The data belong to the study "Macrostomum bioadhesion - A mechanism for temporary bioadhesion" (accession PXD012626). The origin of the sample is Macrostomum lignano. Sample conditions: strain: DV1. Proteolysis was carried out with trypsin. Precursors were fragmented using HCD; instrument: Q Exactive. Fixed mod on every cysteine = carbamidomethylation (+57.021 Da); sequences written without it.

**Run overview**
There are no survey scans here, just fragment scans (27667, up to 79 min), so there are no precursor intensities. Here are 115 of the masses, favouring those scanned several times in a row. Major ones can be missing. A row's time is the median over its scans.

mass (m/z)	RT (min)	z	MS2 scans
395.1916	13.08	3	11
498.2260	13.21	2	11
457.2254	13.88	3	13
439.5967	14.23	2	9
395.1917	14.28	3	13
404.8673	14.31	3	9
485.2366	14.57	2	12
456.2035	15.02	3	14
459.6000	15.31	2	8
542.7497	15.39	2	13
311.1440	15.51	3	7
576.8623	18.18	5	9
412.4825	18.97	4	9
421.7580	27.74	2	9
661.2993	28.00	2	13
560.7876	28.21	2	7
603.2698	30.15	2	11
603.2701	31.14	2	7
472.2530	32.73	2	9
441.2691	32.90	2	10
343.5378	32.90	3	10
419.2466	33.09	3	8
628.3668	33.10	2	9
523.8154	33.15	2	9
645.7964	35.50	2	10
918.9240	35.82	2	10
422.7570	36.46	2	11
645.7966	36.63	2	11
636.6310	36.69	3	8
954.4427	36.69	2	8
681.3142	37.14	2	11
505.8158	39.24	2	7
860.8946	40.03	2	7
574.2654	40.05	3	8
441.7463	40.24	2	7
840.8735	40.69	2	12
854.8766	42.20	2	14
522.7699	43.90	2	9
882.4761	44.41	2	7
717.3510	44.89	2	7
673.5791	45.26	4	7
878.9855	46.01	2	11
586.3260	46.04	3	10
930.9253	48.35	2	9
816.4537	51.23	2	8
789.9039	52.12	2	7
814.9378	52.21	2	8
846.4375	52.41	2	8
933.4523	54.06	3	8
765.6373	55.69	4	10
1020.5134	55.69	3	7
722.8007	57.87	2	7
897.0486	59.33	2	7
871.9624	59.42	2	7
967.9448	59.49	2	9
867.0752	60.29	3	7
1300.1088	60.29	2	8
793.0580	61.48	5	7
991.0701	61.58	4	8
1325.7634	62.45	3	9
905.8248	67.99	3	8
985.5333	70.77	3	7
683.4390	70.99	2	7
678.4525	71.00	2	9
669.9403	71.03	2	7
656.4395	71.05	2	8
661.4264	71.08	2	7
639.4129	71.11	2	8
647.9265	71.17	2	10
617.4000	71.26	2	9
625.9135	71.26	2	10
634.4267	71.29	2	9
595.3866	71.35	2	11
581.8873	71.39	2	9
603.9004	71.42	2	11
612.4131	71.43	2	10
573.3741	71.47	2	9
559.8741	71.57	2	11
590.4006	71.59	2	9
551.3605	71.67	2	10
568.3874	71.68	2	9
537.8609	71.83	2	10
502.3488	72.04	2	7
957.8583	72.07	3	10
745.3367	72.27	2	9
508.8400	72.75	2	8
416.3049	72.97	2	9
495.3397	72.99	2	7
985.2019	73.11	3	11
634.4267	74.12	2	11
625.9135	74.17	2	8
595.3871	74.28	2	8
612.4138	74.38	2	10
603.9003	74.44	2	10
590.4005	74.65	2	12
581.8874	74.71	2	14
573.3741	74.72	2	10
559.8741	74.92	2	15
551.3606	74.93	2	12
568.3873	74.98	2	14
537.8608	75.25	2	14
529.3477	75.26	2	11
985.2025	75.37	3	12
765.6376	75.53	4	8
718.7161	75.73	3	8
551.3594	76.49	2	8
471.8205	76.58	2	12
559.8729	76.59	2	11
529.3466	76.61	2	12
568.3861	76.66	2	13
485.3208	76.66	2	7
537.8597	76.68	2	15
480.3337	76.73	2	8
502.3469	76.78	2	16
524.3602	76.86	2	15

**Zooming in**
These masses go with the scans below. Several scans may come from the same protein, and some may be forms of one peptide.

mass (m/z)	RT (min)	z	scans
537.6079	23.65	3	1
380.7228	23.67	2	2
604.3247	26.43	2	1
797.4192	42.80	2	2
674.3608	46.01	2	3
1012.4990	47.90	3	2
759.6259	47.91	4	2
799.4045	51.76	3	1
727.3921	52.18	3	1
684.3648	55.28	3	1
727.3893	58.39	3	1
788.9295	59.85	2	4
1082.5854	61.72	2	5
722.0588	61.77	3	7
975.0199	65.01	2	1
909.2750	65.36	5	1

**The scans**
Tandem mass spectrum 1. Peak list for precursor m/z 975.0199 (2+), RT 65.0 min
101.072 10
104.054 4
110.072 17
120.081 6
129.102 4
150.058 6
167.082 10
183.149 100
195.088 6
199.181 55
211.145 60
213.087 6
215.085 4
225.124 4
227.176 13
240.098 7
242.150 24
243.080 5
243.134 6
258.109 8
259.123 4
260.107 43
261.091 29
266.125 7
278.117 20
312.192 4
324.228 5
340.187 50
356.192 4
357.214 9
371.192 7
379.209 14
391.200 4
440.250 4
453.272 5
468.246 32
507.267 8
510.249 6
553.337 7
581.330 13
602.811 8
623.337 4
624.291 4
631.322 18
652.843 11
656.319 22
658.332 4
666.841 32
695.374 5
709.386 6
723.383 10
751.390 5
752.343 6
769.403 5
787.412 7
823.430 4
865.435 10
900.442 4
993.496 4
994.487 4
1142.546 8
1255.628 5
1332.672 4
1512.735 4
Marked peaks:
m/z 150.058: y1+
m/z 278.117: y2+
m/z 391.200: y3+
m/z 656.319: y6+
m/z 769.403: y7+
m/z 900.442: y8+
m/z 1142.546: y10+
m/z 1255.628: y11+
m/z 1512.735: y13+
m/z 227.176: b2+
m/z 324.228: b3+
m/z 260.107: y2-H2O+
m/z 261.091: y2-NH3+
m/z 199.181: a2+
m/z 242.150: internal GAI
m/z 266.125: internal HGA
m/z 340.187: internal PLE
m/z 356.192: internal QLN
m/z 371.192: internal LEQ
m/z 379.209: internal LHGA
m/z 453.272: internal IPLE
m/z 468.246: internal PLEQ
m/z 510.249: internal QMLH
m/z 581.330: internal PLEQL
m/z 695.374: internal PLEQLN
m/z 101.072: imm(Q)
m/z 104.054: imm(M)
m/z 110.072: imm(H)
Shortlist: {"LIPLEQLNQMLHGAIQM": 0.99}

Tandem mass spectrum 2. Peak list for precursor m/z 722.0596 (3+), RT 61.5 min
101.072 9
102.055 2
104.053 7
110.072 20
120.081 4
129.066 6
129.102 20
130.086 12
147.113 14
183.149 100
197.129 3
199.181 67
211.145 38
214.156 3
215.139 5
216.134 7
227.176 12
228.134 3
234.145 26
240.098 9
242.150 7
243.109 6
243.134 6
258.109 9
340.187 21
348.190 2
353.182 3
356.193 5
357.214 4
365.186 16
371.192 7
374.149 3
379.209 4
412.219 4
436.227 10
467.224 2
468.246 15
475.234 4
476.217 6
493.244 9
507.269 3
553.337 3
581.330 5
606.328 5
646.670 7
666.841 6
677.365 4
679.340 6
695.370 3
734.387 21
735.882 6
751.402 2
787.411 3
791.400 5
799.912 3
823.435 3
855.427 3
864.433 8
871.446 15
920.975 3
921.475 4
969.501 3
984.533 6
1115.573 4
Relative to scan 1, the neutral mass is about 215.13 Da heavier. Shared peaks include scan 1's b2+. Shifted by that mass: scan 1's y1+ to 365.186 (y3+ here), y2+ to 493.244 (y4+ here), y3+ to 606.328 (y5+ here), y6+ to 871.446 (y8+ here), y7+ to 984.533 (y9+ here).
Marked peaks:
m/z 147.113: y1+
m/z 234.145: y2+
m/z 365.186: y3+
m/z 493.244: y4+
m/z 606.328: y5+
m/z 677.365: y6+
m/z 734.387: y7+
m/z 871.446: y8+
m/z 436.227: y8++
m/z 984.533: y9+
m/z 1115.573: y10+
m/z 679.340: y12++
m/z 735.882: y13++
m/z 799.912: y14++
m/z 864.433: y15++
m/z 920.975: y16++
m/z 969.501: y17++
m/z 646.670: y17+++
m/z 227.176: b2+
m/z 129.102: y1-H2O+
m/z 130.086: y1-NH3+
m/z 216.134: y2-H2O+
m/z 475.234: y4-H2O+
m/z 476.217: y4-NH3+
m/z 791.400: y14-NH3++
m/z 855.427: y15-H2O++
m/z 199.181: a2+
m/z 129.066: internal GA
m/z 183.149: internal IP-CO
m/z 211.145: internal IP
m/z 214.156: internal QL-CO
m/z 215.139: internal LE-CO
m/z 228.134: internal LN
m/z 240.098: internal EQ-H2O
m/z 242.150: internal QL
m/z 243.109: internal NQ
m/z 243.134: internal LE
m/z 258.109: internal EQ
m/z 340.187: internal PLE
m/z 353.182: internal LEQ-H2O
m/z 356.193: internal QLN
m/z 371.192: internal LEQ
m/z 374.149: internal NQM
m/z 379.209: internal LHGA
m/z 468.246: internal PLEQ
m/z 581.330: internal PLEQL
m/z 695.370: internal PLEQLN
m/z 101.072: imm(Q)
m/z 102.055: imm(E)
m/z 104.053: imm(M)
m/z 110.072: imm(H)
m/z 921.475: y16++ 13C
Shortlist: {"LIPLEQLNQMLHGAIQMSK": 0.99}

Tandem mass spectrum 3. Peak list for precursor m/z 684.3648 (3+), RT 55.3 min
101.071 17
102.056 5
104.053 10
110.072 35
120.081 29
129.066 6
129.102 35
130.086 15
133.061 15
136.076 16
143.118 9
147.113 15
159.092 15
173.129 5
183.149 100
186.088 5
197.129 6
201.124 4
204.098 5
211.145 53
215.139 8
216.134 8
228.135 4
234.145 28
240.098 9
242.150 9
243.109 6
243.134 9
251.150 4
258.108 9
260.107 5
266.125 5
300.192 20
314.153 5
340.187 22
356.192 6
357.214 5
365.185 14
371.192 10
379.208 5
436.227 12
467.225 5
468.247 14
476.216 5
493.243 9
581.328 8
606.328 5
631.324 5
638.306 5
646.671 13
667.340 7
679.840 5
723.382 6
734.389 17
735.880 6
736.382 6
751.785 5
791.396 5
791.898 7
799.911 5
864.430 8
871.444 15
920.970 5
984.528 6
Compared with scan 2, the neutral mass is about 113.08 Da lighter. Recurring here: scan 2's y8+, y8++, y9+, y13++, y14++, y15++, y16++ and y17+++.
Marked peaks:
m/z 147.113: y1+
m/z 234.145: y2+
m/z 365.185: y3+
m/z 493.243: y4+
m/z 606.328: y5+
m/z 734.389: y7+
m/z 871.444: y8+
m/z 436.227: y8++
m/z 984.528: y9+
m/z 735.880: y13++
m/z 799.911: y14++
m/z 864.430: y15++
m/z 920.970: y16++
m/z 646.671: y17+++
m/z 211.145: b2+
m/z 581.328: b5+
m/z 723.382: b13++
m/z 129.102: y1-H2O+
m/z 130.086: y1-NH3+
m/z 216.134: y2-H2O+
m/z 476.216: y4-NH3+
m/z 791.396: y14-NH3++
m/z 183.149: a2+
m/z 129.066: internal GA
m/z 215.139: internal LE-CO
m/z 228.135: internal LN
m/z 240.098: internal EQ-H2O
m/z 242.150: internal QL
m/z 243.109: internal NQ
m/z 243.134: internal LE
m/z 251.150: internal LH
m/z 258.108: internal EQ
m/z 260.107: internal QM
m/z 266.125: internal HGA
m/z 340.187: internal PLE
m/z 356.192: internal QLN
m/z 371.192: internal LEQ
m/z 379.208: internal LHGA
m/z 468.247: internal PLEQ
m/z 101.071: imm(Q)
m/z 102.056: imm(E)
m/z 104.053: imm(M)
m/z 110.072: imm(H)
m/z 736.382: y13++ 13C
m/z 791.898: y14-NH3++ 13C
Shortlist: {"IPLEQLNQMLHGAIQMSK": 0.99}

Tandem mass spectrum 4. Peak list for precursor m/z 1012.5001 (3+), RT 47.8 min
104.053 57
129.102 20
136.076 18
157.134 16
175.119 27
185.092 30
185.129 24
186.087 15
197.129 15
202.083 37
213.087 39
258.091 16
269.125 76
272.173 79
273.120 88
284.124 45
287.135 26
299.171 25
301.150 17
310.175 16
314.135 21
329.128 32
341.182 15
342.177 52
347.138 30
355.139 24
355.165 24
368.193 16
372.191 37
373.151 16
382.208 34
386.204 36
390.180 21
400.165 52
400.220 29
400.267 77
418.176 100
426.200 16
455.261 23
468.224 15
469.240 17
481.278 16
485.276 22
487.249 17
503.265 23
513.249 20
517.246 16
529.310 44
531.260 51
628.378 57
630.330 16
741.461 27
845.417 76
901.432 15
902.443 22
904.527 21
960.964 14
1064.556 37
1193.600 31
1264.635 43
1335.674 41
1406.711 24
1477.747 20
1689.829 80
Marked peaks:
m/z 175.119: y1+
m/z 272.173: y2+
m/z 400.267: y3+
m/z 529.310: y4+
m/z 628.378: y5+
m/z 741.461: y6+
m/z 904.527: y7+
m/z 1064.556: y8+
m/z 1193.600: y9+
m/z 1264.635: y10+
m/z 1335.674: y11+
m/z 1406.711: y12+
m/z 1477.747: y13+
m/z 1689.829: y15+
m/z 845.417: y15++
m/z 347.138: b4+
m/z 418.176: b5+
m/z 531.260: b6+
m/z 630.330: b7+
m/z 902.443: b10+
m/z 901.432: y16-NH3++
m/z 329.128: b4-H2O+
m/z 400.165: b5-H2O+
m/z 513.249: b6-H2O+
m/z 390.180: a5+
m/z 503.265: a6+
m/z 157.134: internal AI-CO
m/z 185.092: internal PD-CO
m/z 185.129: internal AI
m/z 186.087: internal NA
m/z 202.083: internal SN
m/z 213.087: internal PD
m/z 273.120: internal SNA
m/z 284.124: internal PDA
m/z 299.171: internal NAI
m/z 301.150: internal VSN
m/z 372.191: internal VSNA
m/z 386.204: internal SNAI
m/z 400.220: internal NAIT
m/z 426.200: internal PDAAA
m/z 104.053: imm(M)
m/z 136.076: imm(Y)
Shortlist: {"AGMSAIVSNAITTEPDAAAAECYIVEKPR": 0.99}

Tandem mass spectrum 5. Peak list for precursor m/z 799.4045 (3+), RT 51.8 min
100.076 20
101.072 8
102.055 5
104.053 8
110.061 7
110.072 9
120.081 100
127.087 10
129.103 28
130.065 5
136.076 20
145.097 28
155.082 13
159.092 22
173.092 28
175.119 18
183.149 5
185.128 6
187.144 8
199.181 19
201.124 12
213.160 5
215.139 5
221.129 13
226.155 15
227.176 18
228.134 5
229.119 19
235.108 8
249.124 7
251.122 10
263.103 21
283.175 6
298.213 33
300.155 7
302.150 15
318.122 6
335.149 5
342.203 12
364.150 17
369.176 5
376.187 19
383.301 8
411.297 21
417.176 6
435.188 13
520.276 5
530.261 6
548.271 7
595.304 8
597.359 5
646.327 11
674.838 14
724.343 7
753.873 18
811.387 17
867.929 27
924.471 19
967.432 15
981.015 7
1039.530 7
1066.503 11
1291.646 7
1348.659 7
Marked peaks:
m/z 175.119: y1+
m/z 335.149: y2+
m/z 595.304: y4+
m/z 724.343: y5+
m/z 967.432: y7+
m/z 1066.503: y8+
m/z 1291.646: y10+
m/z 646.327: y10++
m/z 1348.659: y11+
m/z 674.838: y11++
m/z 753.873: y13++
m/z 811.387: y14++
m/z 867.929: y15++
m/z 924.471: y16++
m/z 981.015: y17++
m/z 173.092: b2+
m/z 435.188: b4+
m/z 548.271: b5+
m/z 318.122: y2-NH3+
m/z 155.082: b2-H2O+
m/z 302.150: b3-H2O+
m/z 417.176: b4-H2O+
m/z 530.261: b5-H2O+
m/z 145.097: a2+
m/z 520.276: a5+
m/z 199.181: internal LI-CO
m/z 201.124: internal DL-CO
m/z 221.129: internal TF-CO
m/z 226.155: internal PK
m/z 227.176: internal LI
m/z 229.119: internal DL
m/z 235.108: internal FD-CO
m/z 249.124: internal TF
m/z 263.103: internal FD
m/z 283.175: internal GPK
m/z 342.203: internal DLI
m/z 364.150: internal TFD
m/z 376.187: internal FDL
m/z 102.055: imm(E)
m/z 120.081: imm(F)
Shortlist: {"ATFDLIIDSAGPKVNEEFLCR via the M+1 peak": 0.99}

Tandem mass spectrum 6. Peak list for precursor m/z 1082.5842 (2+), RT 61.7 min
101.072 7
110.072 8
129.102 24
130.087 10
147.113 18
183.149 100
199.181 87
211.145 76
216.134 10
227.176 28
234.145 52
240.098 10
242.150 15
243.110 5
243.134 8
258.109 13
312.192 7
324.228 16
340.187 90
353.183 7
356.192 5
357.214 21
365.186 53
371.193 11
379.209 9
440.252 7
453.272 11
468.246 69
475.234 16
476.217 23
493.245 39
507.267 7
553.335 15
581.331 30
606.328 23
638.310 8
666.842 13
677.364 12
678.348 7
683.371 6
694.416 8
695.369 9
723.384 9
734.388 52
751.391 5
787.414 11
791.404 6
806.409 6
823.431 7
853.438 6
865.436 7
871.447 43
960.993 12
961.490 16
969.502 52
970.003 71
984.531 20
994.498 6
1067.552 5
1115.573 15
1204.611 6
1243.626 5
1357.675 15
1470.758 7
The same neutral mass as scan 2, in a different charge state and at about the same time. The peaks in common include that scan's y4+, y5+, y6+, y7+, y8+, y9+, y10+ and y17++.
Marked peaks:
m/z 147.113: y1+
m/z 234.145: y2+
m/z 365.186: y3+
m/z 493.245: y4+
m/z 606.328: y5+
m/z 677.364: y6+
m/z 734.388: y7+
m/z 871.447: y8+
m/z 984.531: y9+
m/z 1115.573: y10+
m/z 1243.626: y11+
m/z 1357.675: y12+
m/z 1470.758: y13+
m/z 969.502: y17++
m/z 227.176: b2+
m/z 324.228: b3+
m/z 694.416: b6+
m/z 129.102: y1-H2O+
m/z 130.087: y1-NH3+
m/z 216.134: y2-H2O+
m/z 475.234: y4-H2O+
m/z 476.217: y4-NH3+
m/z 853.438: y8-H2O+
m/z 791.404: y14-NH3++
m/z 960.993: y17-NH3++
m/z 199.181: a2+
m/z 183.149: internal IP-CO
m/z 211.145: internal IP
m/z 240.098: internal EQ-H2O
m/z 242.150: internal QL
m/z 243.110: internal NQ
m/z 243.134: internal LE
m/z 258.109: internal EQ
m/z 340.187: internal PLE
m/z 353.183: internal LEQ-H2O
m/z 356.192: internal QLN
m/z 371.193: internal LEQ
m/z 379.209: internal LHGA
m/z 453.272: internal IPLE
m/z 468.246: internal PLEQ
m/z 581.331: internal PLEQL
m/z 695.369: internal PLEQLN
m/z 101.072: imm(Q)
m/z 110.072: imm(H)
m/z 961.490: y17-NH3++ 13C
m/z 970.003: y17++ 13C
Shortlist: {"LIPLEQLNQMLHGAIQMSK": 0.99}

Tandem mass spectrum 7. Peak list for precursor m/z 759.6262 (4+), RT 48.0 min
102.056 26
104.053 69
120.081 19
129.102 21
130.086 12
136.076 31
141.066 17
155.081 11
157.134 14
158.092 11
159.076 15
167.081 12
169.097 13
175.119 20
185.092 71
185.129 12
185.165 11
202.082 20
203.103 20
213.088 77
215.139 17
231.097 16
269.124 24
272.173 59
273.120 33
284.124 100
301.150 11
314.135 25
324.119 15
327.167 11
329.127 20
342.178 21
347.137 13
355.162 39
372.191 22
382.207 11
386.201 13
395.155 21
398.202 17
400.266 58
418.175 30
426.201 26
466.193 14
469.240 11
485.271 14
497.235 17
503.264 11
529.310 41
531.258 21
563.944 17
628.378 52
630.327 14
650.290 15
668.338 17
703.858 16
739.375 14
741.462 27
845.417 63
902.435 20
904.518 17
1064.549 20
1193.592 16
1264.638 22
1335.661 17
The same neutral mass as scan 4, in a different charge state and at about the same time. Shared peaks include that scan's y5+, y6+, y7+, y8+, y9+, y10+, y11+ and y15++.
Marked peaks:
m/z 175.119: y1+
m/z 272.173: y2+
m/z 400.266: y3+
m/z 529.310: y4+
m/z 628.378: y5+
m/z 741.462: y6+
m/z 904.518: y7+
m/z 1064.549: y8+
m/z 1193.592: y9+
m/z 1264.638: y10+
m/z 1335.661: y11+
m/z 668.338: y11++
m/z 703.858: y12++
m/z 739.375: y13++
m/z 845.417: y15++
m/z 563.944: y15+++
m/z 347.137: b4+
m/z 418.175: b5+
m/z 531.258: b6+
m/z 630.327: b7+
m/z 902.435: b10+
m/z 158.092: y1-NH3+
m/z 329.127: b4-H2O+
m/z 503.264: a6+
m/z 141.066: internal SA-H2O
m/z 157.134: internal AI-CO
m/z 159.076: internal SA
m/z 185.092: internal PD-CO
m/z 185.129: internal AI
m/z 202.082: internal SN
m/z 203.103: internal TT
m/z 213.088: internal PD
m/z 215.139: internal IT
m/z 231.097: internal TE
m/z 273.120: internal SNA
m/z 284.124: internal PDA
m/z 301.150: internal VSN
m/z 355.162: internal PDAA
m/z 386.201: internal SNAI
m/z 497.235: internal PDAAAA
m/z 102.056: imm(E)
m/z 104.053: imm(M)
m/z 136.076: imm(Y)
Shortlist: {"AGMSAIVSNAITTEPDAAAAECYIVEKPR": 0.99}

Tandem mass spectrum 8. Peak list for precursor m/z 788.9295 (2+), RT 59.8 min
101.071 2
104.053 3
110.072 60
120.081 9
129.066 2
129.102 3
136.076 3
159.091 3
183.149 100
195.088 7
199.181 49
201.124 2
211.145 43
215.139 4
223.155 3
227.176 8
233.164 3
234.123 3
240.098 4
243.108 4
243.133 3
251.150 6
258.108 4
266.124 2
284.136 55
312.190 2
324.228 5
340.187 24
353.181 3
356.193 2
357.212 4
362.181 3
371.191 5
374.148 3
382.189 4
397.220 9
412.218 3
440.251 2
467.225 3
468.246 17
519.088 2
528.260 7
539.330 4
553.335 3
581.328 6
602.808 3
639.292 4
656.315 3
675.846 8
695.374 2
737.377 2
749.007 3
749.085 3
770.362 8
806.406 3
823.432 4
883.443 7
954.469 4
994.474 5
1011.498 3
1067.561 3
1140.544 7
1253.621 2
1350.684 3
Compared with scan 1, the neutral mass is about 372.18 Da lighter. The peaks in common include that scan's b2+ and b3+. Moved by the same mass: scan 1's y6+ to 284.136 (y3+ here), y7+ to 397.220 (y4+ here), y8+ to 528.260 (y5+ here), y10+ to 770.362 (y7+ here), y11+ to 883.443 (y8+ here).
Marked peaks:
m/z 284.136: y3+
m/z 397.220: y4+
m/z 528.260: y5+
m/z 656.315: y6+
m/z 770.362: y7+
m/z 883.443: y8+
m/z 1011.498: y9+
m/z 1140.544: y10+
m/z 1253.621: y11+
m/z 1350.684: y12+
m/z 675.846: y12++
m/z 227.176: b2+
m/z 324.228: b3+
m/z 129.066: y2-H2O+
m/z 266.124: y3-H2O+
m/z 639.292: y6-NH3+
m/z 994.474: y9-NH3+
m/z 199.181: a2+
m/z 183.149: internal IP-CO
m/z 195.088: internal HG
m/z 211.145: internal IP
m/z 215.139: internal LE-CO
m/z 223.155: internal LH-CO
m/z 240.098: internal EQ-H2O
m/z 243.108: internal NQ
m/z 243.133: internal LE
m/z 251.150: internal LH
m/z 258.108: internal EQ
m/z 340.187: internal PLE
m/z 353.181: internal LEQ-H2O
m/z 356.193: internal QLN
m/z 371.191: internal LEQ
m/z 374.148: internal NQM
m/z 382.189: internal MLH
m/z 468.246: internal PLEQ
m/z 581.328: internal PLEQL
m/z 695.374: internal PLEQLN
m/z 101.071: imm(Q)
m/z 104.053: imm(M)
m/z 110.072: imm(H)
Shortlist: {"LIPLEQLNQMLHGA": 0.99}

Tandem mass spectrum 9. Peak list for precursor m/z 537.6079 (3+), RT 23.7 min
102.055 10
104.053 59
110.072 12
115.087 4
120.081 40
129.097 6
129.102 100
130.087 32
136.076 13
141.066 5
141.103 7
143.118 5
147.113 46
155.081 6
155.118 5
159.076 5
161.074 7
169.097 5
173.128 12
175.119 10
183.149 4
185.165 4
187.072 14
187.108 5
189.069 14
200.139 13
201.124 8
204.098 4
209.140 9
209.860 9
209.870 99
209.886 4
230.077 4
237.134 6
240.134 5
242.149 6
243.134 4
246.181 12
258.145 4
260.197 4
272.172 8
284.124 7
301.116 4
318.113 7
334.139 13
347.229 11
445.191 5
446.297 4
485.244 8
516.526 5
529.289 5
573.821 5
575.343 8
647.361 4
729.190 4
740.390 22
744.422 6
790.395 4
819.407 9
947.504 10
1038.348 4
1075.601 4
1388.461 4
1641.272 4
Marked peaks:
m/z 147.113: y1+
m/z 246.181: y2+
m/z 347.229: y3+
m/z 446.297: y4+
m/z 575.343: y5+
m/z 819.407: y7+
m/z 947.504: y8+
m/z 1075.601: y9+
m/z 573.821: y10++
m/z 647.361: y11++
m/z 740.390: y13++
m/z 189.069: b2+
m/z 318.113: b3+
m/z 129.102: y1-H2O+
m/z 130.087: y1-NH3+
m/z 161.074: a2+
m/z 334.139: internal GEF
m/z 445.191: internal DEVT
m/z 102.055: imm(E)
m/z 104.053: imm(M)
m/z 120.081: imm(F)
Shortlist: {"MGEFAKKEDEVTVK": 0.99}

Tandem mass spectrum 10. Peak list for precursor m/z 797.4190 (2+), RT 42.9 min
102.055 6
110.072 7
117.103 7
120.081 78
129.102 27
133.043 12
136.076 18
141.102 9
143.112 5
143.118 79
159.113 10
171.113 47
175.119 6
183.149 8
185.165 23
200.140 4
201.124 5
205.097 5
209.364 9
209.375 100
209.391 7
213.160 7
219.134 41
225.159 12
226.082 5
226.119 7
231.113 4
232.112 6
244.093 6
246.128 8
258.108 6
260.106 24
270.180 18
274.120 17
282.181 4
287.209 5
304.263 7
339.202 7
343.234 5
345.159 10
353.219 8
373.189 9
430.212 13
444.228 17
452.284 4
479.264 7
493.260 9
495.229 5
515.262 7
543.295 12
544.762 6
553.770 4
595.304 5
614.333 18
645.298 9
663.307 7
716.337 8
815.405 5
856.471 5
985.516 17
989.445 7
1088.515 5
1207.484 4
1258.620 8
Marked peaks:
m/z 219.134: y2+
m/z 171.113: b2+
m/z 270.180: b3+
m/z 430.212: b4+
m/z 543.295: b5+
m/z 614.333: b6+
m/z 856.471: b8+
m/z 985.516: b9+
m/z 493.260: b9++
m/z 595.304: b11++
m/z 201.124: y2-H2O+
m/z 1258.620: b12-H2O+
m/z 143.118: a2+
m/z 185.165: internal VI-CO
m/z 200.140: internal AK
m/z 205.097: internal FG
m/z 213.160: internal VI
m/z 226.082: internal NE-H2O
m/z 232.112: internal VC-CO
m/z 244.093: internal NE
m/z 246.128: internal CL-CO
m/z 260.106: internal VC
m/z 274.120: internal CL
m/z 345.159: internal CLA
m/z 373.189: internal VCL
m/z 444.228: internal VCLA
m/z 102.055: imm(E)
m/z 120.081: imm(F)
m/z 133.043: imm(C(cam))
Shortlist: {"AVVCLAKNEFGSVIS": 0.99}

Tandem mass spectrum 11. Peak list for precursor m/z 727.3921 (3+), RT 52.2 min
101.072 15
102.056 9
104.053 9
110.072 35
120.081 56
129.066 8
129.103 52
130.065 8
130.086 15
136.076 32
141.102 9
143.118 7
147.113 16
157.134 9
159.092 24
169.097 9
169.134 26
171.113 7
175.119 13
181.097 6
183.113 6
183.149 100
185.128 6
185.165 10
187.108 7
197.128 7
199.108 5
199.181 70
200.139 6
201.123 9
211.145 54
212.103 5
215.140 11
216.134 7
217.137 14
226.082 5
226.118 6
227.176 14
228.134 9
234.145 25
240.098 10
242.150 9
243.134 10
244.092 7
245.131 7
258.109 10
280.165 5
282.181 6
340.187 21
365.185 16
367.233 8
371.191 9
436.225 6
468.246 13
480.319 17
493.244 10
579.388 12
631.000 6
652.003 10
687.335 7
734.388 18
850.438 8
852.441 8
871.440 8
Compared with scan 2, this peptide measures about 16.00 Da heavier. Shared peaks include that scan's b2+, y1+, y2+, y3+, y4+, y7+, y8+ and y8++. Shifted by that mass, divided by the ion's charge: scan 2's y12++ to 687.335, y17+++ to 652.003.
Marked peaks:
m/z 147.113: y1+
m/z 234.145: y2+
m/z 365.185: y3+
m/z 493.244: y4+
m/z 734.388: y7+
m/z 871.440: y8+
m/z 436.225: y8++
m/z 687.335: y12++
m/z 652.003: y17+++
m/z 227.176: b2+
m/z 129.103: y1-H2O+
m/z 130.086: y1-NH3+
m/z 216.134: y2-H2O+
m/z 199.181: a2+
m/z 242.150: internal GAI
m/z 340.187: internal PLE
m/z 371.191: internal LEQ
m/z 468.246: internal PLEQ
m/z 101.072: imm(Q)
m/z 102.056: imm(E)
m/z 104.053: imm(M)
m/z 110.072: imm(H)
Shortlist: {"LIPLEQLNQM(ox)LHGAIQMSK": 0.90}

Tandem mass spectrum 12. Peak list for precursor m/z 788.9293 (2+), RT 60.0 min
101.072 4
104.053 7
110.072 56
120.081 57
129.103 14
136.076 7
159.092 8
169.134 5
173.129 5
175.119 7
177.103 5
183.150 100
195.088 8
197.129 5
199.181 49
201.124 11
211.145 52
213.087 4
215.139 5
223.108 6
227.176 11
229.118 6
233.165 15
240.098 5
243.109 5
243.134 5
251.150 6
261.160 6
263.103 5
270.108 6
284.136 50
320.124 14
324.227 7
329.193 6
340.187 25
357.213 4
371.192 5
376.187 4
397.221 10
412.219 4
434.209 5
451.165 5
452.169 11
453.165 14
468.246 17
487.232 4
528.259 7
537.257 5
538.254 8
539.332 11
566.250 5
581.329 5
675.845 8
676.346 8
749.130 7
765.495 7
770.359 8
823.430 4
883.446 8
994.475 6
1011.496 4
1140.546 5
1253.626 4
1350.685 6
Same precursor as scan 8 and at about the same time. Recurring here: scan 8's y5+, y7+, y8+, y9+, y10+, y11+, y12+ and y12++.
Marked peaks:
m/z 284.136: y3+
m/z 397.221: y4+
m/z 528.259: y5+
m/z 770.359: y7+
m/z 883.446: y8+
m/z 1011.496: y9+
m/z 1140.546: y10+
m/z 1253.626: y11+
m/z 1350.685: y12+
m/z 675.845: y12++
m/z 227.176: b2+
m/z 324.227: b3+
m/z 994.475: y9-NH3+
m/z 199.181: a2+
m/z 340.187: internal PLE
m/z 371.192: internal LEQ
m/z 468.246: internal PLEQ
m/z 487.232: internal LNQM
m/z 581.329: internal PLEQL
m/z 101.072: imm(Q)
m/z 104.053: imm(M)
m/z 110.072: imm(H)
m/z 676.346: y12++ 13C
Shortlist: {"LIPLEQLNQMLHGA": 0.99}

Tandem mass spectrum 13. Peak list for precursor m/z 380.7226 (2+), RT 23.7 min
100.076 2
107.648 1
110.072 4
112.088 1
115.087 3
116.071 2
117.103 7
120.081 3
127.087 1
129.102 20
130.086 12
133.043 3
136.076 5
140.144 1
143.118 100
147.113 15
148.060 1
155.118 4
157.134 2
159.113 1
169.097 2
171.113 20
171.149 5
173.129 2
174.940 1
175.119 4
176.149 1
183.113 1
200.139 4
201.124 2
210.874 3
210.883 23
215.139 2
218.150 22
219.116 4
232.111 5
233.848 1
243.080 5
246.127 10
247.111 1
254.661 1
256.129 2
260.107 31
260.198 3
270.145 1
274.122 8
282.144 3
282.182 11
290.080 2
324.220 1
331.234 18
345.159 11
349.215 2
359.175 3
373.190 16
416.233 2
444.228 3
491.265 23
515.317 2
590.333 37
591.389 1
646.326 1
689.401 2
Marked peaks:
m/z 147.113: y1+
m/z 218.150: y2+
m/z 331.234: y3+
m/z 491.265: y4+
m/z 590.333: y5+
m/z 689.401: y6+
m/z 171.113: b2+
m/z 129.102: y1-H2O+
m/z 130.086: y1-NH3+
m/z 200.139: y2-H2O+
m/z 201.124: y2-NH3+
m/z 143.118: a2+
m/z 232.111: internal VC-CO
m/z 246.127: internal CL-CO
m/z 260.107: internal VC
m/z 274.122: internal CL
m/z 345.159: internal CLA
m/z 359.175: internal VVC
m/z 373.190: internal VCL
m/z 444.228: internal VCLA
m/z 133.043: imm(C(cam))
Shortlist: {"AVVCLAK": 0.99}

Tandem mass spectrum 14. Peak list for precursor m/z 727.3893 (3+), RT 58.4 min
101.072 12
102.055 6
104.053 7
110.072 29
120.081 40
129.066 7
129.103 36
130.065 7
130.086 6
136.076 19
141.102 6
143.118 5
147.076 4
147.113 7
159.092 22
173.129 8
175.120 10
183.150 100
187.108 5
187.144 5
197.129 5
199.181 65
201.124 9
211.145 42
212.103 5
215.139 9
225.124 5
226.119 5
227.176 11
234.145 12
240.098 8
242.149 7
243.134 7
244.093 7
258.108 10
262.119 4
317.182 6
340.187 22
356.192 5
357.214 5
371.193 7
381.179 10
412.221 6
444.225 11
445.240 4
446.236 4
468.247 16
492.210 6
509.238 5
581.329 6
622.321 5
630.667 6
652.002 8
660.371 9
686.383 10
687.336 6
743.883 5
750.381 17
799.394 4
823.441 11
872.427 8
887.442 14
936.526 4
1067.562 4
Same precursor as scan 11, but 6 min later. A modification may sit on another residue here, which would move the fragments between the two sites. Recurring here: that scan's b2+, y1+, y2+, y12++ and y17+++.
Marked peaks:
m/z 147.113: y1+
m/z 234.145: y2+
m/z 381.179: y3+
m/z 509.238: y4+
m/z 622.321: y5+
m/z 750.381: y7+
m/z 887.442: y8+
m/z 444.225: y8++
m/z 687.336: y12++
m/z 743.883: y13++
m/z 872.427: y15++
m/z 652.002: y17+++
m/z 227.176: b2+
m/z 129.103: y1-H2O+
m/z 130.086: y1-NH3+
m/z 317.182: y3-CH4SO+
m/z 445.240: y4-CH4SO+
m/z 492.210: y4-NH3+
m/z 686.383: y7-CH4SO+
m/z 823.441: y8-CH4SO+
m/z 412.221: y8-CH4SO++
m/z 936.526: y9-CH4SO+
m/z 1067.562: y10-CH4SO+
m/z 799.394: y14-NH3++
m/z 199.181: a2+
m/z 242.149: internal GAI
m/z 340.187: internal PLE
m/z 356.192: internal QLN
m/z 371.193: internal LEQ
m/z 468.247: internal PLEQ
m/z 581.329: internal PLEQL
m/z 101.072: imm(Q)
m/z 102.055: imm(E)
m/z 104.053: imm(M)
m/z 110.072: imm(H)
Shortlist: {"LIPLEQLNQMLHGAIQM(ox)SK": 0.99}

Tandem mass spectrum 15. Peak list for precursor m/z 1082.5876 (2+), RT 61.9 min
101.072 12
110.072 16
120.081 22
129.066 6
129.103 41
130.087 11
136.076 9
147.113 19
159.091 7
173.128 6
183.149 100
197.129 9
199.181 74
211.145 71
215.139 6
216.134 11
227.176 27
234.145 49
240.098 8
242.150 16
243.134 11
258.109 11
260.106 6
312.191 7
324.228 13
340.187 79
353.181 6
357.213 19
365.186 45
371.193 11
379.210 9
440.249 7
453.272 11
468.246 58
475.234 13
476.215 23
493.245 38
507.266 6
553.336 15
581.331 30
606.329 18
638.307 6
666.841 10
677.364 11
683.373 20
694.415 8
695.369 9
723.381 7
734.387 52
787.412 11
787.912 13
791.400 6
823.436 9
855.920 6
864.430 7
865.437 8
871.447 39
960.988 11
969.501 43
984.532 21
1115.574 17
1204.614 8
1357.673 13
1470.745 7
The same neutral mass as scan 2, at another charge and at about the same time. Recurring here: that scan's y5+, y6+, y7+, y8+, y9+, y10+, y15++ and y17++.
Marked peaks:
m/z 147.113: y1+
m/z 234.145: y2+
m/z 365.186: y3+
m/z 493.245: y4+
m/z 606.329: y5+
m/z 677.364: y6+
m/z 734.387: y7+
m/z 871.447: y8+
m/z 984.532: y9+
m/z 1115.574: y10+
m/z 1357.673: y12+
m/z 1470.745: y13+
m/z 864.430: y15++
m/z 969.501: y17++
m/z 227.176: b2+
m/z 324.228: b3+
m/z 694.415: b6+
m/z 129.103: y1-H2O+
m/z 130.087: y1-NH3+
m/z 216.134: y2-H2O+
m/z 475.234: y4-H2O+
m/z 476.215: y4-NH3+
m/z 791.400: y14-NH3++
m/z 855.920: y15-NH3++
m/z 960.988: y17-NH3++
m/z 199.181: a2+
m/z 129.066: internal GA
m/z 183.149: internal IP-CO
m/z 211.145: internal IP
m/z 215.139: internal LE-CO
m/z 240.098: internal EQ-H2O
m/z 242.150: internal QL
m/z 243.134: internal LE
m/z 258.109: internal EQ
m/z 260.106: internal QM
m/z 340.187: internal PLE
m/z 353.181: internal LEQ-H2O
m/z 371.193: internal LEQ
m/z 379.210: internal LHGA
m/z 453.272: internal IPLE
m/z 468.246: internal PLEQ
m/z 581.331: internal PLEQL
m/z 695.369: internal PLEQLN
m/z 101.072: imm(Q)
m/z 110.072: imm(H)
Shortlist: {"LIPLEQLNQMLHGAIQMSK": 0.99}

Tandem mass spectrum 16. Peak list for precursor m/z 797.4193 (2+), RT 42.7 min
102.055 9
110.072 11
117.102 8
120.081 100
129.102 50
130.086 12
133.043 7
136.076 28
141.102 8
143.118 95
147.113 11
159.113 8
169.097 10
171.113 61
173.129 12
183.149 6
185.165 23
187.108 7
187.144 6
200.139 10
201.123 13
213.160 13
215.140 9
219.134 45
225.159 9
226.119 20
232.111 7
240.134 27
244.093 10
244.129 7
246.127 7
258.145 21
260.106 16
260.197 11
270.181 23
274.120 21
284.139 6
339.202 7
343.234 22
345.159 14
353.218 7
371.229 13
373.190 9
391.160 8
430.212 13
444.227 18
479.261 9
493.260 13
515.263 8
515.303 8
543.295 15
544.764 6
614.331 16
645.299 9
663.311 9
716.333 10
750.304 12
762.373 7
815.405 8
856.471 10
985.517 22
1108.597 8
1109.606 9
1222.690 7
Same precursor as scan 10 and at about the same time. The peaks in common include that scan's b3+, b4+, b5+, b6+, b8+, b9+, b9++ and y2+.
Marked peaks:
m/z 219.134: y2+
m/z 171.113: b2+
m/z 270.181: b3+
m/z 430.212: b4+
m/z 543.295: b5+
m/z 614.331: b6+
m/z 856.471: b8+
m/z 985.517: b9+
m/z 493.260: b9++
m/z 201.123: y2-H2O+
m/z 143.118: a2+
m/z 515.303: a5+
m/z 159.113: internal SV-CO
m/z 169.097: internal SV-H2O
m/z 185.165: internal VI-CO
m/z 187.108: internal SV
m/z 200.139: internal AK
m/z 213.160: internal VI
m/z 226.119: internal GSV-H2O
m/z 232.111: internal VC-CO
m/z 244.093: internal NE
m/z 244.129: internal GSV
m/z 246.127: internal CL-CO
m/z 260.106: internal VC
m/z 274.120: internal CL
m/z 345.159: internal CLA
m/z 373.190: internal VCL
m/z 391.160: internal NEF
m/z 444.227: internal VCLA
m/z 102.055: imm(E)
m/z 120.081: imm(F)
m/z 133.043: imm(C(cam))
Shortlist: {"AVVCLAKNEFGSVIS": 0.99}

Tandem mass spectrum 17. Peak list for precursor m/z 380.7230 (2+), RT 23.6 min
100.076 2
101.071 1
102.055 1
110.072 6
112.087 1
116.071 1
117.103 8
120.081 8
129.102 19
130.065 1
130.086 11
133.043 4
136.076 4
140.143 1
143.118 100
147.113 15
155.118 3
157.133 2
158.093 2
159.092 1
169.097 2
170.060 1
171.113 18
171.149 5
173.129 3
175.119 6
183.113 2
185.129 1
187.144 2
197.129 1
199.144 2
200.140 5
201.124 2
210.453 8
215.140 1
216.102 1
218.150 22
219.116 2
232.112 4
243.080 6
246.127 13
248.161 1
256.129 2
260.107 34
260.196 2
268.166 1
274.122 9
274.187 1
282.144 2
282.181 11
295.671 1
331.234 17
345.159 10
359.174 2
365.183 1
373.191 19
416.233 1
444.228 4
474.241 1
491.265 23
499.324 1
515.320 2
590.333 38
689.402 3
The same precursor as scan 13 and at about the same time. Recurring here: that scan's b2+, y1+, y2+, y3+, y4+, y5+ and y6+.
Marked peaks:
m/z 147.113: y1+
m/z 218.150: y2+
m/z 331.234: y3+
m/z 491.265: y4+
m/z 590.333: y5+
m/z 295.671: y5++
m/z 689.402: y6+
m/z 171.113: b2+
m/z 129.102: y1-H2O+
m/z 130.086: y1-NH3+
m/z 200.140: y2-H2O+
m/z 201.124: y2-NH3+
m/z 474.241: y4-NH3+
m/z 143.118: a2+
m/z 157.133: internal LA-CO
m/z 171.149: internal VV-CO
m/z 185.129: internal LA
m/z 199.144: internal VV
m/z 232.112: internal VC-CO
m/z 246.127: internal CL-CO
m/z 260.107: internal VC
m/z 274.122: internal CL
m/z 345.159: internal CLA
m/z 359.174: internal VVC
m/z 373.191: internal VCL
m/z 444.228: internal VCLA
m/z 133.043: imm(C(cam))
Shortlist: {"AVVCLAK": 0.99}

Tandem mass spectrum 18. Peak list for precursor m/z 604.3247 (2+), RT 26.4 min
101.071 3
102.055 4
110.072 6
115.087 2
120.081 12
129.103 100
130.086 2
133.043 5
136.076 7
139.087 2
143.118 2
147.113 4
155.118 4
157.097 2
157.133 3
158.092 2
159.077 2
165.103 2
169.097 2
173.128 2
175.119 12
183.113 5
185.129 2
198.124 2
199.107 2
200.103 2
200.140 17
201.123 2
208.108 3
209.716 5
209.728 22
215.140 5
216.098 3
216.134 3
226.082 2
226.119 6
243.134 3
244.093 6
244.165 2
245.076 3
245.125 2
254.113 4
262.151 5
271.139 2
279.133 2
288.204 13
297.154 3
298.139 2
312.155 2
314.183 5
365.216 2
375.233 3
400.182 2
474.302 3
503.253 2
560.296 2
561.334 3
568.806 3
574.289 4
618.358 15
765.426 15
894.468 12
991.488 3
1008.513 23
Marked peaks:
m/z 175.119: y1+
m/z 262.151: y2+
m/z 375.233: y3+
m/z 474.302: y4+
m/z 561.334: y5+
m/z 618.358: y6+
m/z 765.426: y7+
m/z 894.468: y8+
m/z 1008.513: y9+
m/z 568.806: y10++
m/z 200.140: b2+
m/z 314.183: b3+
m/z 158.092: y1-NH3+
m/z 245.125: y2-NH3+
m/z 991.488: y9-NH3+
m/z 560.296: y10-NH3++
m/z 183.113: b2-NH3+
m/z 297.154: b3-NH3+
m/z 102.055: imm(E)
m/z 120.081: imm(F)
Shortlist: {"AKNEFGSVISR": 0.99}

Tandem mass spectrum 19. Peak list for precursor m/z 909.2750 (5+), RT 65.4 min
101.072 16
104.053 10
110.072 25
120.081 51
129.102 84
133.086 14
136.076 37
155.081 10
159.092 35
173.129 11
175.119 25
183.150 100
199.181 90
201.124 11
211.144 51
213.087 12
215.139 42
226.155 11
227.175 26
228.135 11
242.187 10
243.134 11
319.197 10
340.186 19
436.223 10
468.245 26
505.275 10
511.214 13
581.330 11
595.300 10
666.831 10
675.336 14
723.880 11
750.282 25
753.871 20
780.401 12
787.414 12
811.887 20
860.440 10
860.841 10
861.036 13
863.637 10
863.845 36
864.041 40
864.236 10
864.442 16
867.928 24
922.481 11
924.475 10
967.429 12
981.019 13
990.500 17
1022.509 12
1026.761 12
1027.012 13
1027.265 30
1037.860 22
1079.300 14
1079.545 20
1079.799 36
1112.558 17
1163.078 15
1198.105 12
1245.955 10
Marked peaks:
m/z 175.119: y1+
m/z 595.300: y4+
m/z 967.429: y7+
m/z 753.871: y13++
m/z 867.928: y15++
m/z 924.475: y16++
m/z 981.019: y17++
m/z 1198.105: y21++
m/z 863.637: y38^5
m/z 227.175: b2+
m/z 199.181: a2+
m/z 340.186: internal PLE
m/z 468.245: internal PLEQ
m/z 581.330: internal PLEQL
m/z 101.072: imm(Q)
m/z 104.053: imm(M)
m/z 110.072: imm(H)
m/z 120.081: imm(F)
m/z 863.845: y38^5 13C
m/z 864.041: y38^5 13C2
m/z 864.236: y38^5 13C3
Shortlist: {"LIPLEQLNQMLHGAIQMSKATFDLIIDSAGPKVNEEFLCR via the M+2 peak": 0.55}

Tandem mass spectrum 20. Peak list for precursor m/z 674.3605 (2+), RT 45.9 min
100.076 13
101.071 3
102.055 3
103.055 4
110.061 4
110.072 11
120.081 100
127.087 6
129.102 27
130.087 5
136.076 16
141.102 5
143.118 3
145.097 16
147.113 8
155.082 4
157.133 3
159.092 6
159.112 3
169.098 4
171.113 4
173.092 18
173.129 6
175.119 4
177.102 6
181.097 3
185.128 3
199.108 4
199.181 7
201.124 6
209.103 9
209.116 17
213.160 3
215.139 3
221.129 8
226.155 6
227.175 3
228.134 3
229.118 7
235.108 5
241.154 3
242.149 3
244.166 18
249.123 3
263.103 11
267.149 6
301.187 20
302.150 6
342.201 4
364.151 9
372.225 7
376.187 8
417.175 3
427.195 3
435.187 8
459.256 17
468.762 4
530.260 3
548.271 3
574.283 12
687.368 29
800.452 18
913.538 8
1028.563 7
Marked peaks:
m/z 147.113: y1+
m/z 244.166: y2+
m/z 301.187: y3+
m/z 372.225: y4+
m/z 459.256: y5+
m/z 574.283: y6+
m/z 687.368: y7+
m/z 800.452: y8+
m/z 913.538: y9+
m/z 1028.563: y10+
m/z 173.092: b2+
m/z 435.187: b4+
m/z 548.271: b5+
m/z 129.102: y1-H2O+
m/z 130.087: y1-NH3+
m/z 226.155: y2-H2O+
m/z 155.082: b2-H2O+
m/z 302.150: b3-H2O+
m/z 417.175: b4-H2O+
m/z 530.260: b5-H2O+
m/z 145.097: a2+
m/z 199.181: internal LI-CO
m/z 201.124: internal DL-CO
m/z 221.129: internal TF-CO
m/z 227.175: internal LI
m/z 229.118: internal DL
m/z 235.108: internal FD-CO
m/z 249.123: internal TF
m/z 263.103: internal FD
m/z 342.201: internal DLI
m/z 364.151: internal TFD
m/z 376.187: internal FDL
m/z 120.081: imm(F)
Shortlist: {"ATFDLIIDSAGPK": 0.99}

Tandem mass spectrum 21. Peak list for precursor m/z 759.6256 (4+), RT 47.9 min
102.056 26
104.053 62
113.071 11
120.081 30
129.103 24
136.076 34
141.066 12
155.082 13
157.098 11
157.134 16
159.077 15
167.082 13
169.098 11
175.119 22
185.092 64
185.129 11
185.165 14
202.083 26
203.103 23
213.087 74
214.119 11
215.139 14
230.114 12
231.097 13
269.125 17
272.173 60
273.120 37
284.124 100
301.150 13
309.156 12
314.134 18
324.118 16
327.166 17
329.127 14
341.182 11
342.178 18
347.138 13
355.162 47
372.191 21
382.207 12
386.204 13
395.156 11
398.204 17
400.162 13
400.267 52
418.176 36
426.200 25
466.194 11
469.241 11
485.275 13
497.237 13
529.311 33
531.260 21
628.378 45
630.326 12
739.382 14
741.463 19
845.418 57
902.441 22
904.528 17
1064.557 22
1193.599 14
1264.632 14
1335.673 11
Same precursor as scan 7 and at about the same time. The peaks in common include scan 7's y6+, y7+, y8+, y9+, y10+, y11+, y13++ and y15++.
Marked peaks:
m/z 175.119: y1+
m/z 272.173: y2+
m/z 400.267: y3+
m/z 529.311: y4+
m/z 628.378: y5+
m/z 741.463: y6+
m/z 904.528: y7+
m/z 1064.557: y8+
m/z 1193.599: y9+
m/z 1264.632: y10+
m/z 1335.673: y11+
m/z 739.382: y13++
m/z 845.418: y15++
m/z 347.138: b4+
m/z 418.176: b5+
m/z 531.260: b6+
m/z 630.326: b7+
m/z 902.441: b10+
m/z 329.127: b4-H2O+
m/z 400.162: b5-H2O+
m/z 141.066: internal SA-H2O
m/z 157.134: internal AI-CO
m/z 159.077: internal SA
m/z 185.092: internal PD-CO
m/z 185.129: internal AI
m/z 202.083: internal SN
m/z 203.103: internal TT
m/z 213.087: internal PD
m/z 214.119: internal AAA
m/z 215.139: internal IT
m/z 231.097: internal TE
m/z 273.120: internal SNA
m/z 284.124: internal PDA
m/z 301.150: internal VSN
m/z 355.162: internal PDAA
m/z 372.191: internal VSNA
m/z 386.204: internal SNAI
m/z 426.200: internal PDAAA
m/z 497.237: internal PDAAAA
m/z 102.056: imm(E)
m/z 104.053: imm(M)
m/z 136.076: imm(Y)
Shortlist: {"AGMSAIVSNAITTEPDAAAAECYIVEKPR": 0.99}

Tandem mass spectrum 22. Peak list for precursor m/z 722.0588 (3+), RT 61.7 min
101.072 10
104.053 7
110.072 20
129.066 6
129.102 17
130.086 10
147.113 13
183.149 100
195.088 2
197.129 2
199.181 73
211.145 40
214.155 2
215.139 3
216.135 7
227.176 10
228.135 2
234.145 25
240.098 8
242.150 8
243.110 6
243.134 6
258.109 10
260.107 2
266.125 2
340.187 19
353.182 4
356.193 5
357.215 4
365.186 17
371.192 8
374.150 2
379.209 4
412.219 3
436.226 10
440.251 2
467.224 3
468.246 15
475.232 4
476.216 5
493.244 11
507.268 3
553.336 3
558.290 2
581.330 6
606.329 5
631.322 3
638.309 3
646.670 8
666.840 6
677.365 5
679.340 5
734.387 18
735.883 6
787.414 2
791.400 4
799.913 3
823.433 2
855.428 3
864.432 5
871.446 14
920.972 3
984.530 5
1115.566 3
Same neutral mass as scan 6, at another charge and at about the same time. The peaks in common include scan 6's y3+, y4+, y5+, y6+, y7+, y8+, y9+ and y10+.
Marked peaks:
m/z 147.113: y1+
m/z 234.145: y2+
m/z 365.186: y3+
m/z 493.244: y4+
m/z 606.329: y5+
m/z 677.365: y6+
m/z 734.387: y7+
m/z 871.446: y8+
m/z 436.226: y8++
m/z 984.530: y9+
m/z 1115.566: y10+
m/z 558.290: y10++
m/z 679.340: y12++
m/z 735.883: y13++
m/z 799.913: y14++
m/z 864.432: y15++
m/z 920.972: y16++
m/z 646.670: y17+++
m/z 227.176: b2+
m/z 129.102: y1-H2O+
m/z 130.086: y1-NH3+
m/z 216.135: y2-H2O+
m/z 475.232: y4-H2O+
m/z 476.216: y4-NH3+
m/z 791.400: y14-NH3++
m/z 855.428: y15-H2O++
m/z 199.181: a2+
m/z 129.066: internal GA
m/z 183.149: internal IP-CO
m/z 195.088: internal HG
m/z 211.145: internal IP
m/z 214.155: internal QL-CO
m/z 215.139: internal LE-CO
m/z 228.135: internal LN
m/z 240.098: internal EQ-H2O
m/z 242.150: internal QL
m/z 243.110: internal NQ
m/z 243.134: internal LE
m/z 258.109: internal EQ
m/z 260.107: internal QM
m/z 266.125: internal HGA
m/z 340.187: internal PLE
m/z 353.182: internal LEQ-H2O
m/z 356.193: internal QLN
m/z 371.192: internal LEQ
m/z 374.150: internal NQM
m/z 379.209: internal LHGA
m/z 468.246: internal PLEQ
m/z 581.330: internal PLEQL
m/z 101.072: imm(Q)
m/z 104.053: imm(M)
m/z 110.072: imm(H)
Shortlist: {"LIPLEQLNQMLHGAIQMSK": 0.99}

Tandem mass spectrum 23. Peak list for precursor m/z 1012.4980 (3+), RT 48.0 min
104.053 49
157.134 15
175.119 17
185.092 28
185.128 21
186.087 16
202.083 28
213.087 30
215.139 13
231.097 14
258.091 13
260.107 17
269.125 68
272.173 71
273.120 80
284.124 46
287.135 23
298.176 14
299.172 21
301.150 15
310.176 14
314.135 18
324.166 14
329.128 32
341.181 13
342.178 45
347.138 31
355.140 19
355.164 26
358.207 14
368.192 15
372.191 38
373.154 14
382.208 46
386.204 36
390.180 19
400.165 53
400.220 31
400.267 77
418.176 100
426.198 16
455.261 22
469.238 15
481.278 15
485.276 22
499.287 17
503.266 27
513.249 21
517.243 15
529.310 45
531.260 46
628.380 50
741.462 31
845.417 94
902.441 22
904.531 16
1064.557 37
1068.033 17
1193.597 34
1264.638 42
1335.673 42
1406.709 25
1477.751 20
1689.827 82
The same neutral mass as scan 21, at another charge and at about the same time. Recurring here: scan 21's y5+, y6+, y7+, y8+, y9+, y10+, y11+ and y15++.
Marked peaks:
m/z 175.119: y1+
m/z 272.173: y2+
m/z 400.267: y3+
m/z 529.310: y4+
m/z 628.380: y5+
m/z 741.462: y6+
m/z 904.531: y7+
m/z 1064.557: y8+
m/z 1193.597: y9+
m/z 1264.638: y10+
m/z 1335.673: y11+
m/z 1406.709: y12+
m/z 1477.751: y13+
m/z 1689.827: y15+
m/z 845.417: y15++
m/z 260.107: b3+
m/z 347.138: b4+
m/z 418.176: b5+
m/z 531.260: b6+
m/z 902.441: b10+
m/z 329.128: b4-H2O+
m/z 400.165: b5-H2O+
m/z 513.249: b6-H2O+
m/z 390.180: a5+
m/z 503.266: a6+
m/z 157.134: internal AI-CO
m/z 185.092: internal PD-CO
m/z 185.128: internal AI
m/z 186.087: internal NA
m/z 202.083: internal SN
m/z 213.087: internal PD
m/z 215.139: internal IT
m/z 231.097: internal TE
m/z 273.120: internal SNA
m/z 284.124: internal PDA
m/z 299.172: internal NAI
m/z 301.150: internal VSN
m/z 355.164: internal PDAA
m/z 372.191: internal VSNA
m/z 386.204: internal SNAI
m/z 400.220: internal NAIT
m/z 426.198: internal PDAAA
m/z 104.053: imm(M)
Shortlist: {"AGMSAIVSNAITTEPDAAAAECYIVEKPR": 0.99}

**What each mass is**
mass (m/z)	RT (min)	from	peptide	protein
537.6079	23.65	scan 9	MGEFAKKEDEVTVK	Ig-like domain-containing protein (A0A1I8I158)
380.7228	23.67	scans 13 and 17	AVVCLAK	Ig-like domain-containing protein (A0A1I8I158)
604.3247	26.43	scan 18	AKNEFGSVISR	Ig-like domain-containing protein (A0A1I8I158)
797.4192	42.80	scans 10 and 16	AVVCLAKNEFGSVIS	Ig-like domain-containing protein (A0A1I8I158)
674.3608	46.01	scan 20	ATFDLIIDSAGPK	Ig-like domain-containing protein (A0A1I8I158)
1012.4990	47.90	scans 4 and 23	AGMSAIVSNAITTEPDAAAAECYIVEKPR	Ig-like domain-containing protein (A0A1I8I158)
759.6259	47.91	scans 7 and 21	AGMSAIVSNAITTEPDAAAAECYIVEKPR	Ig-like domain-containing protein (A0A1I8I158)
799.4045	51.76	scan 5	ATFDLIIDSAGPKVNEEFLCR via the M+1 peak	Ig-like domain-containing protein (A0A1I8I158)
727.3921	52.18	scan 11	LIPLEQLNQM(ox)LHGAIQMSK	Ig-like domain-containing protein (A0A1I8I158)
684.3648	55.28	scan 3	IPLEQLNQMLHGAIQMSK	Ig-like domain-containing protein (A0A1I8I158)
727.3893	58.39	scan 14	LIPLEQLNQMLHGAIQM(ox)SK	Ig-like domain-containing protein (A0A1I8I158)
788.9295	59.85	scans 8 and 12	LIPLEQLNQMLHGA	Ig-like domain-containing protein (A0A1I8I158)
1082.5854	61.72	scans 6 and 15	LIPLEQLNQMLHGAIQMSK	Ig-like domain-containing protein (A0A1I8I158)
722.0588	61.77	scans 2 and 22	LIPLEQLNQMLHGAIQMSK	Ig-like domain-containing protein (A0A1I8I158)
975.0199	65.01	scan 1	LIPLEQLNQMLHGAIQM	Ig-like domain-containing protein (A0A1I8I158)
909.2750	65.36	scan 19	LIPLEQLNQMLHGAIQMSKATFDLIIDSAGPKVNEEFLCR via the M+2 peak (uncertain)	Ig-like domain-containing protein (A0A1I8I158), if the peptide is right

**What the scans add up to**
- Scans 1, 2, 3, 4, 5, 6, 7, 8, 9, 10, 11, 12, 13, 14, 15, 16, 17, 18, 20, 21, 22 and 23: 11 peptides of Ig-like domain-containing protein (A0A1I8I158). These scans cover residues 302-317, 326-368 and 376-415 of its 1248 residues. Scan 19 may belong here too.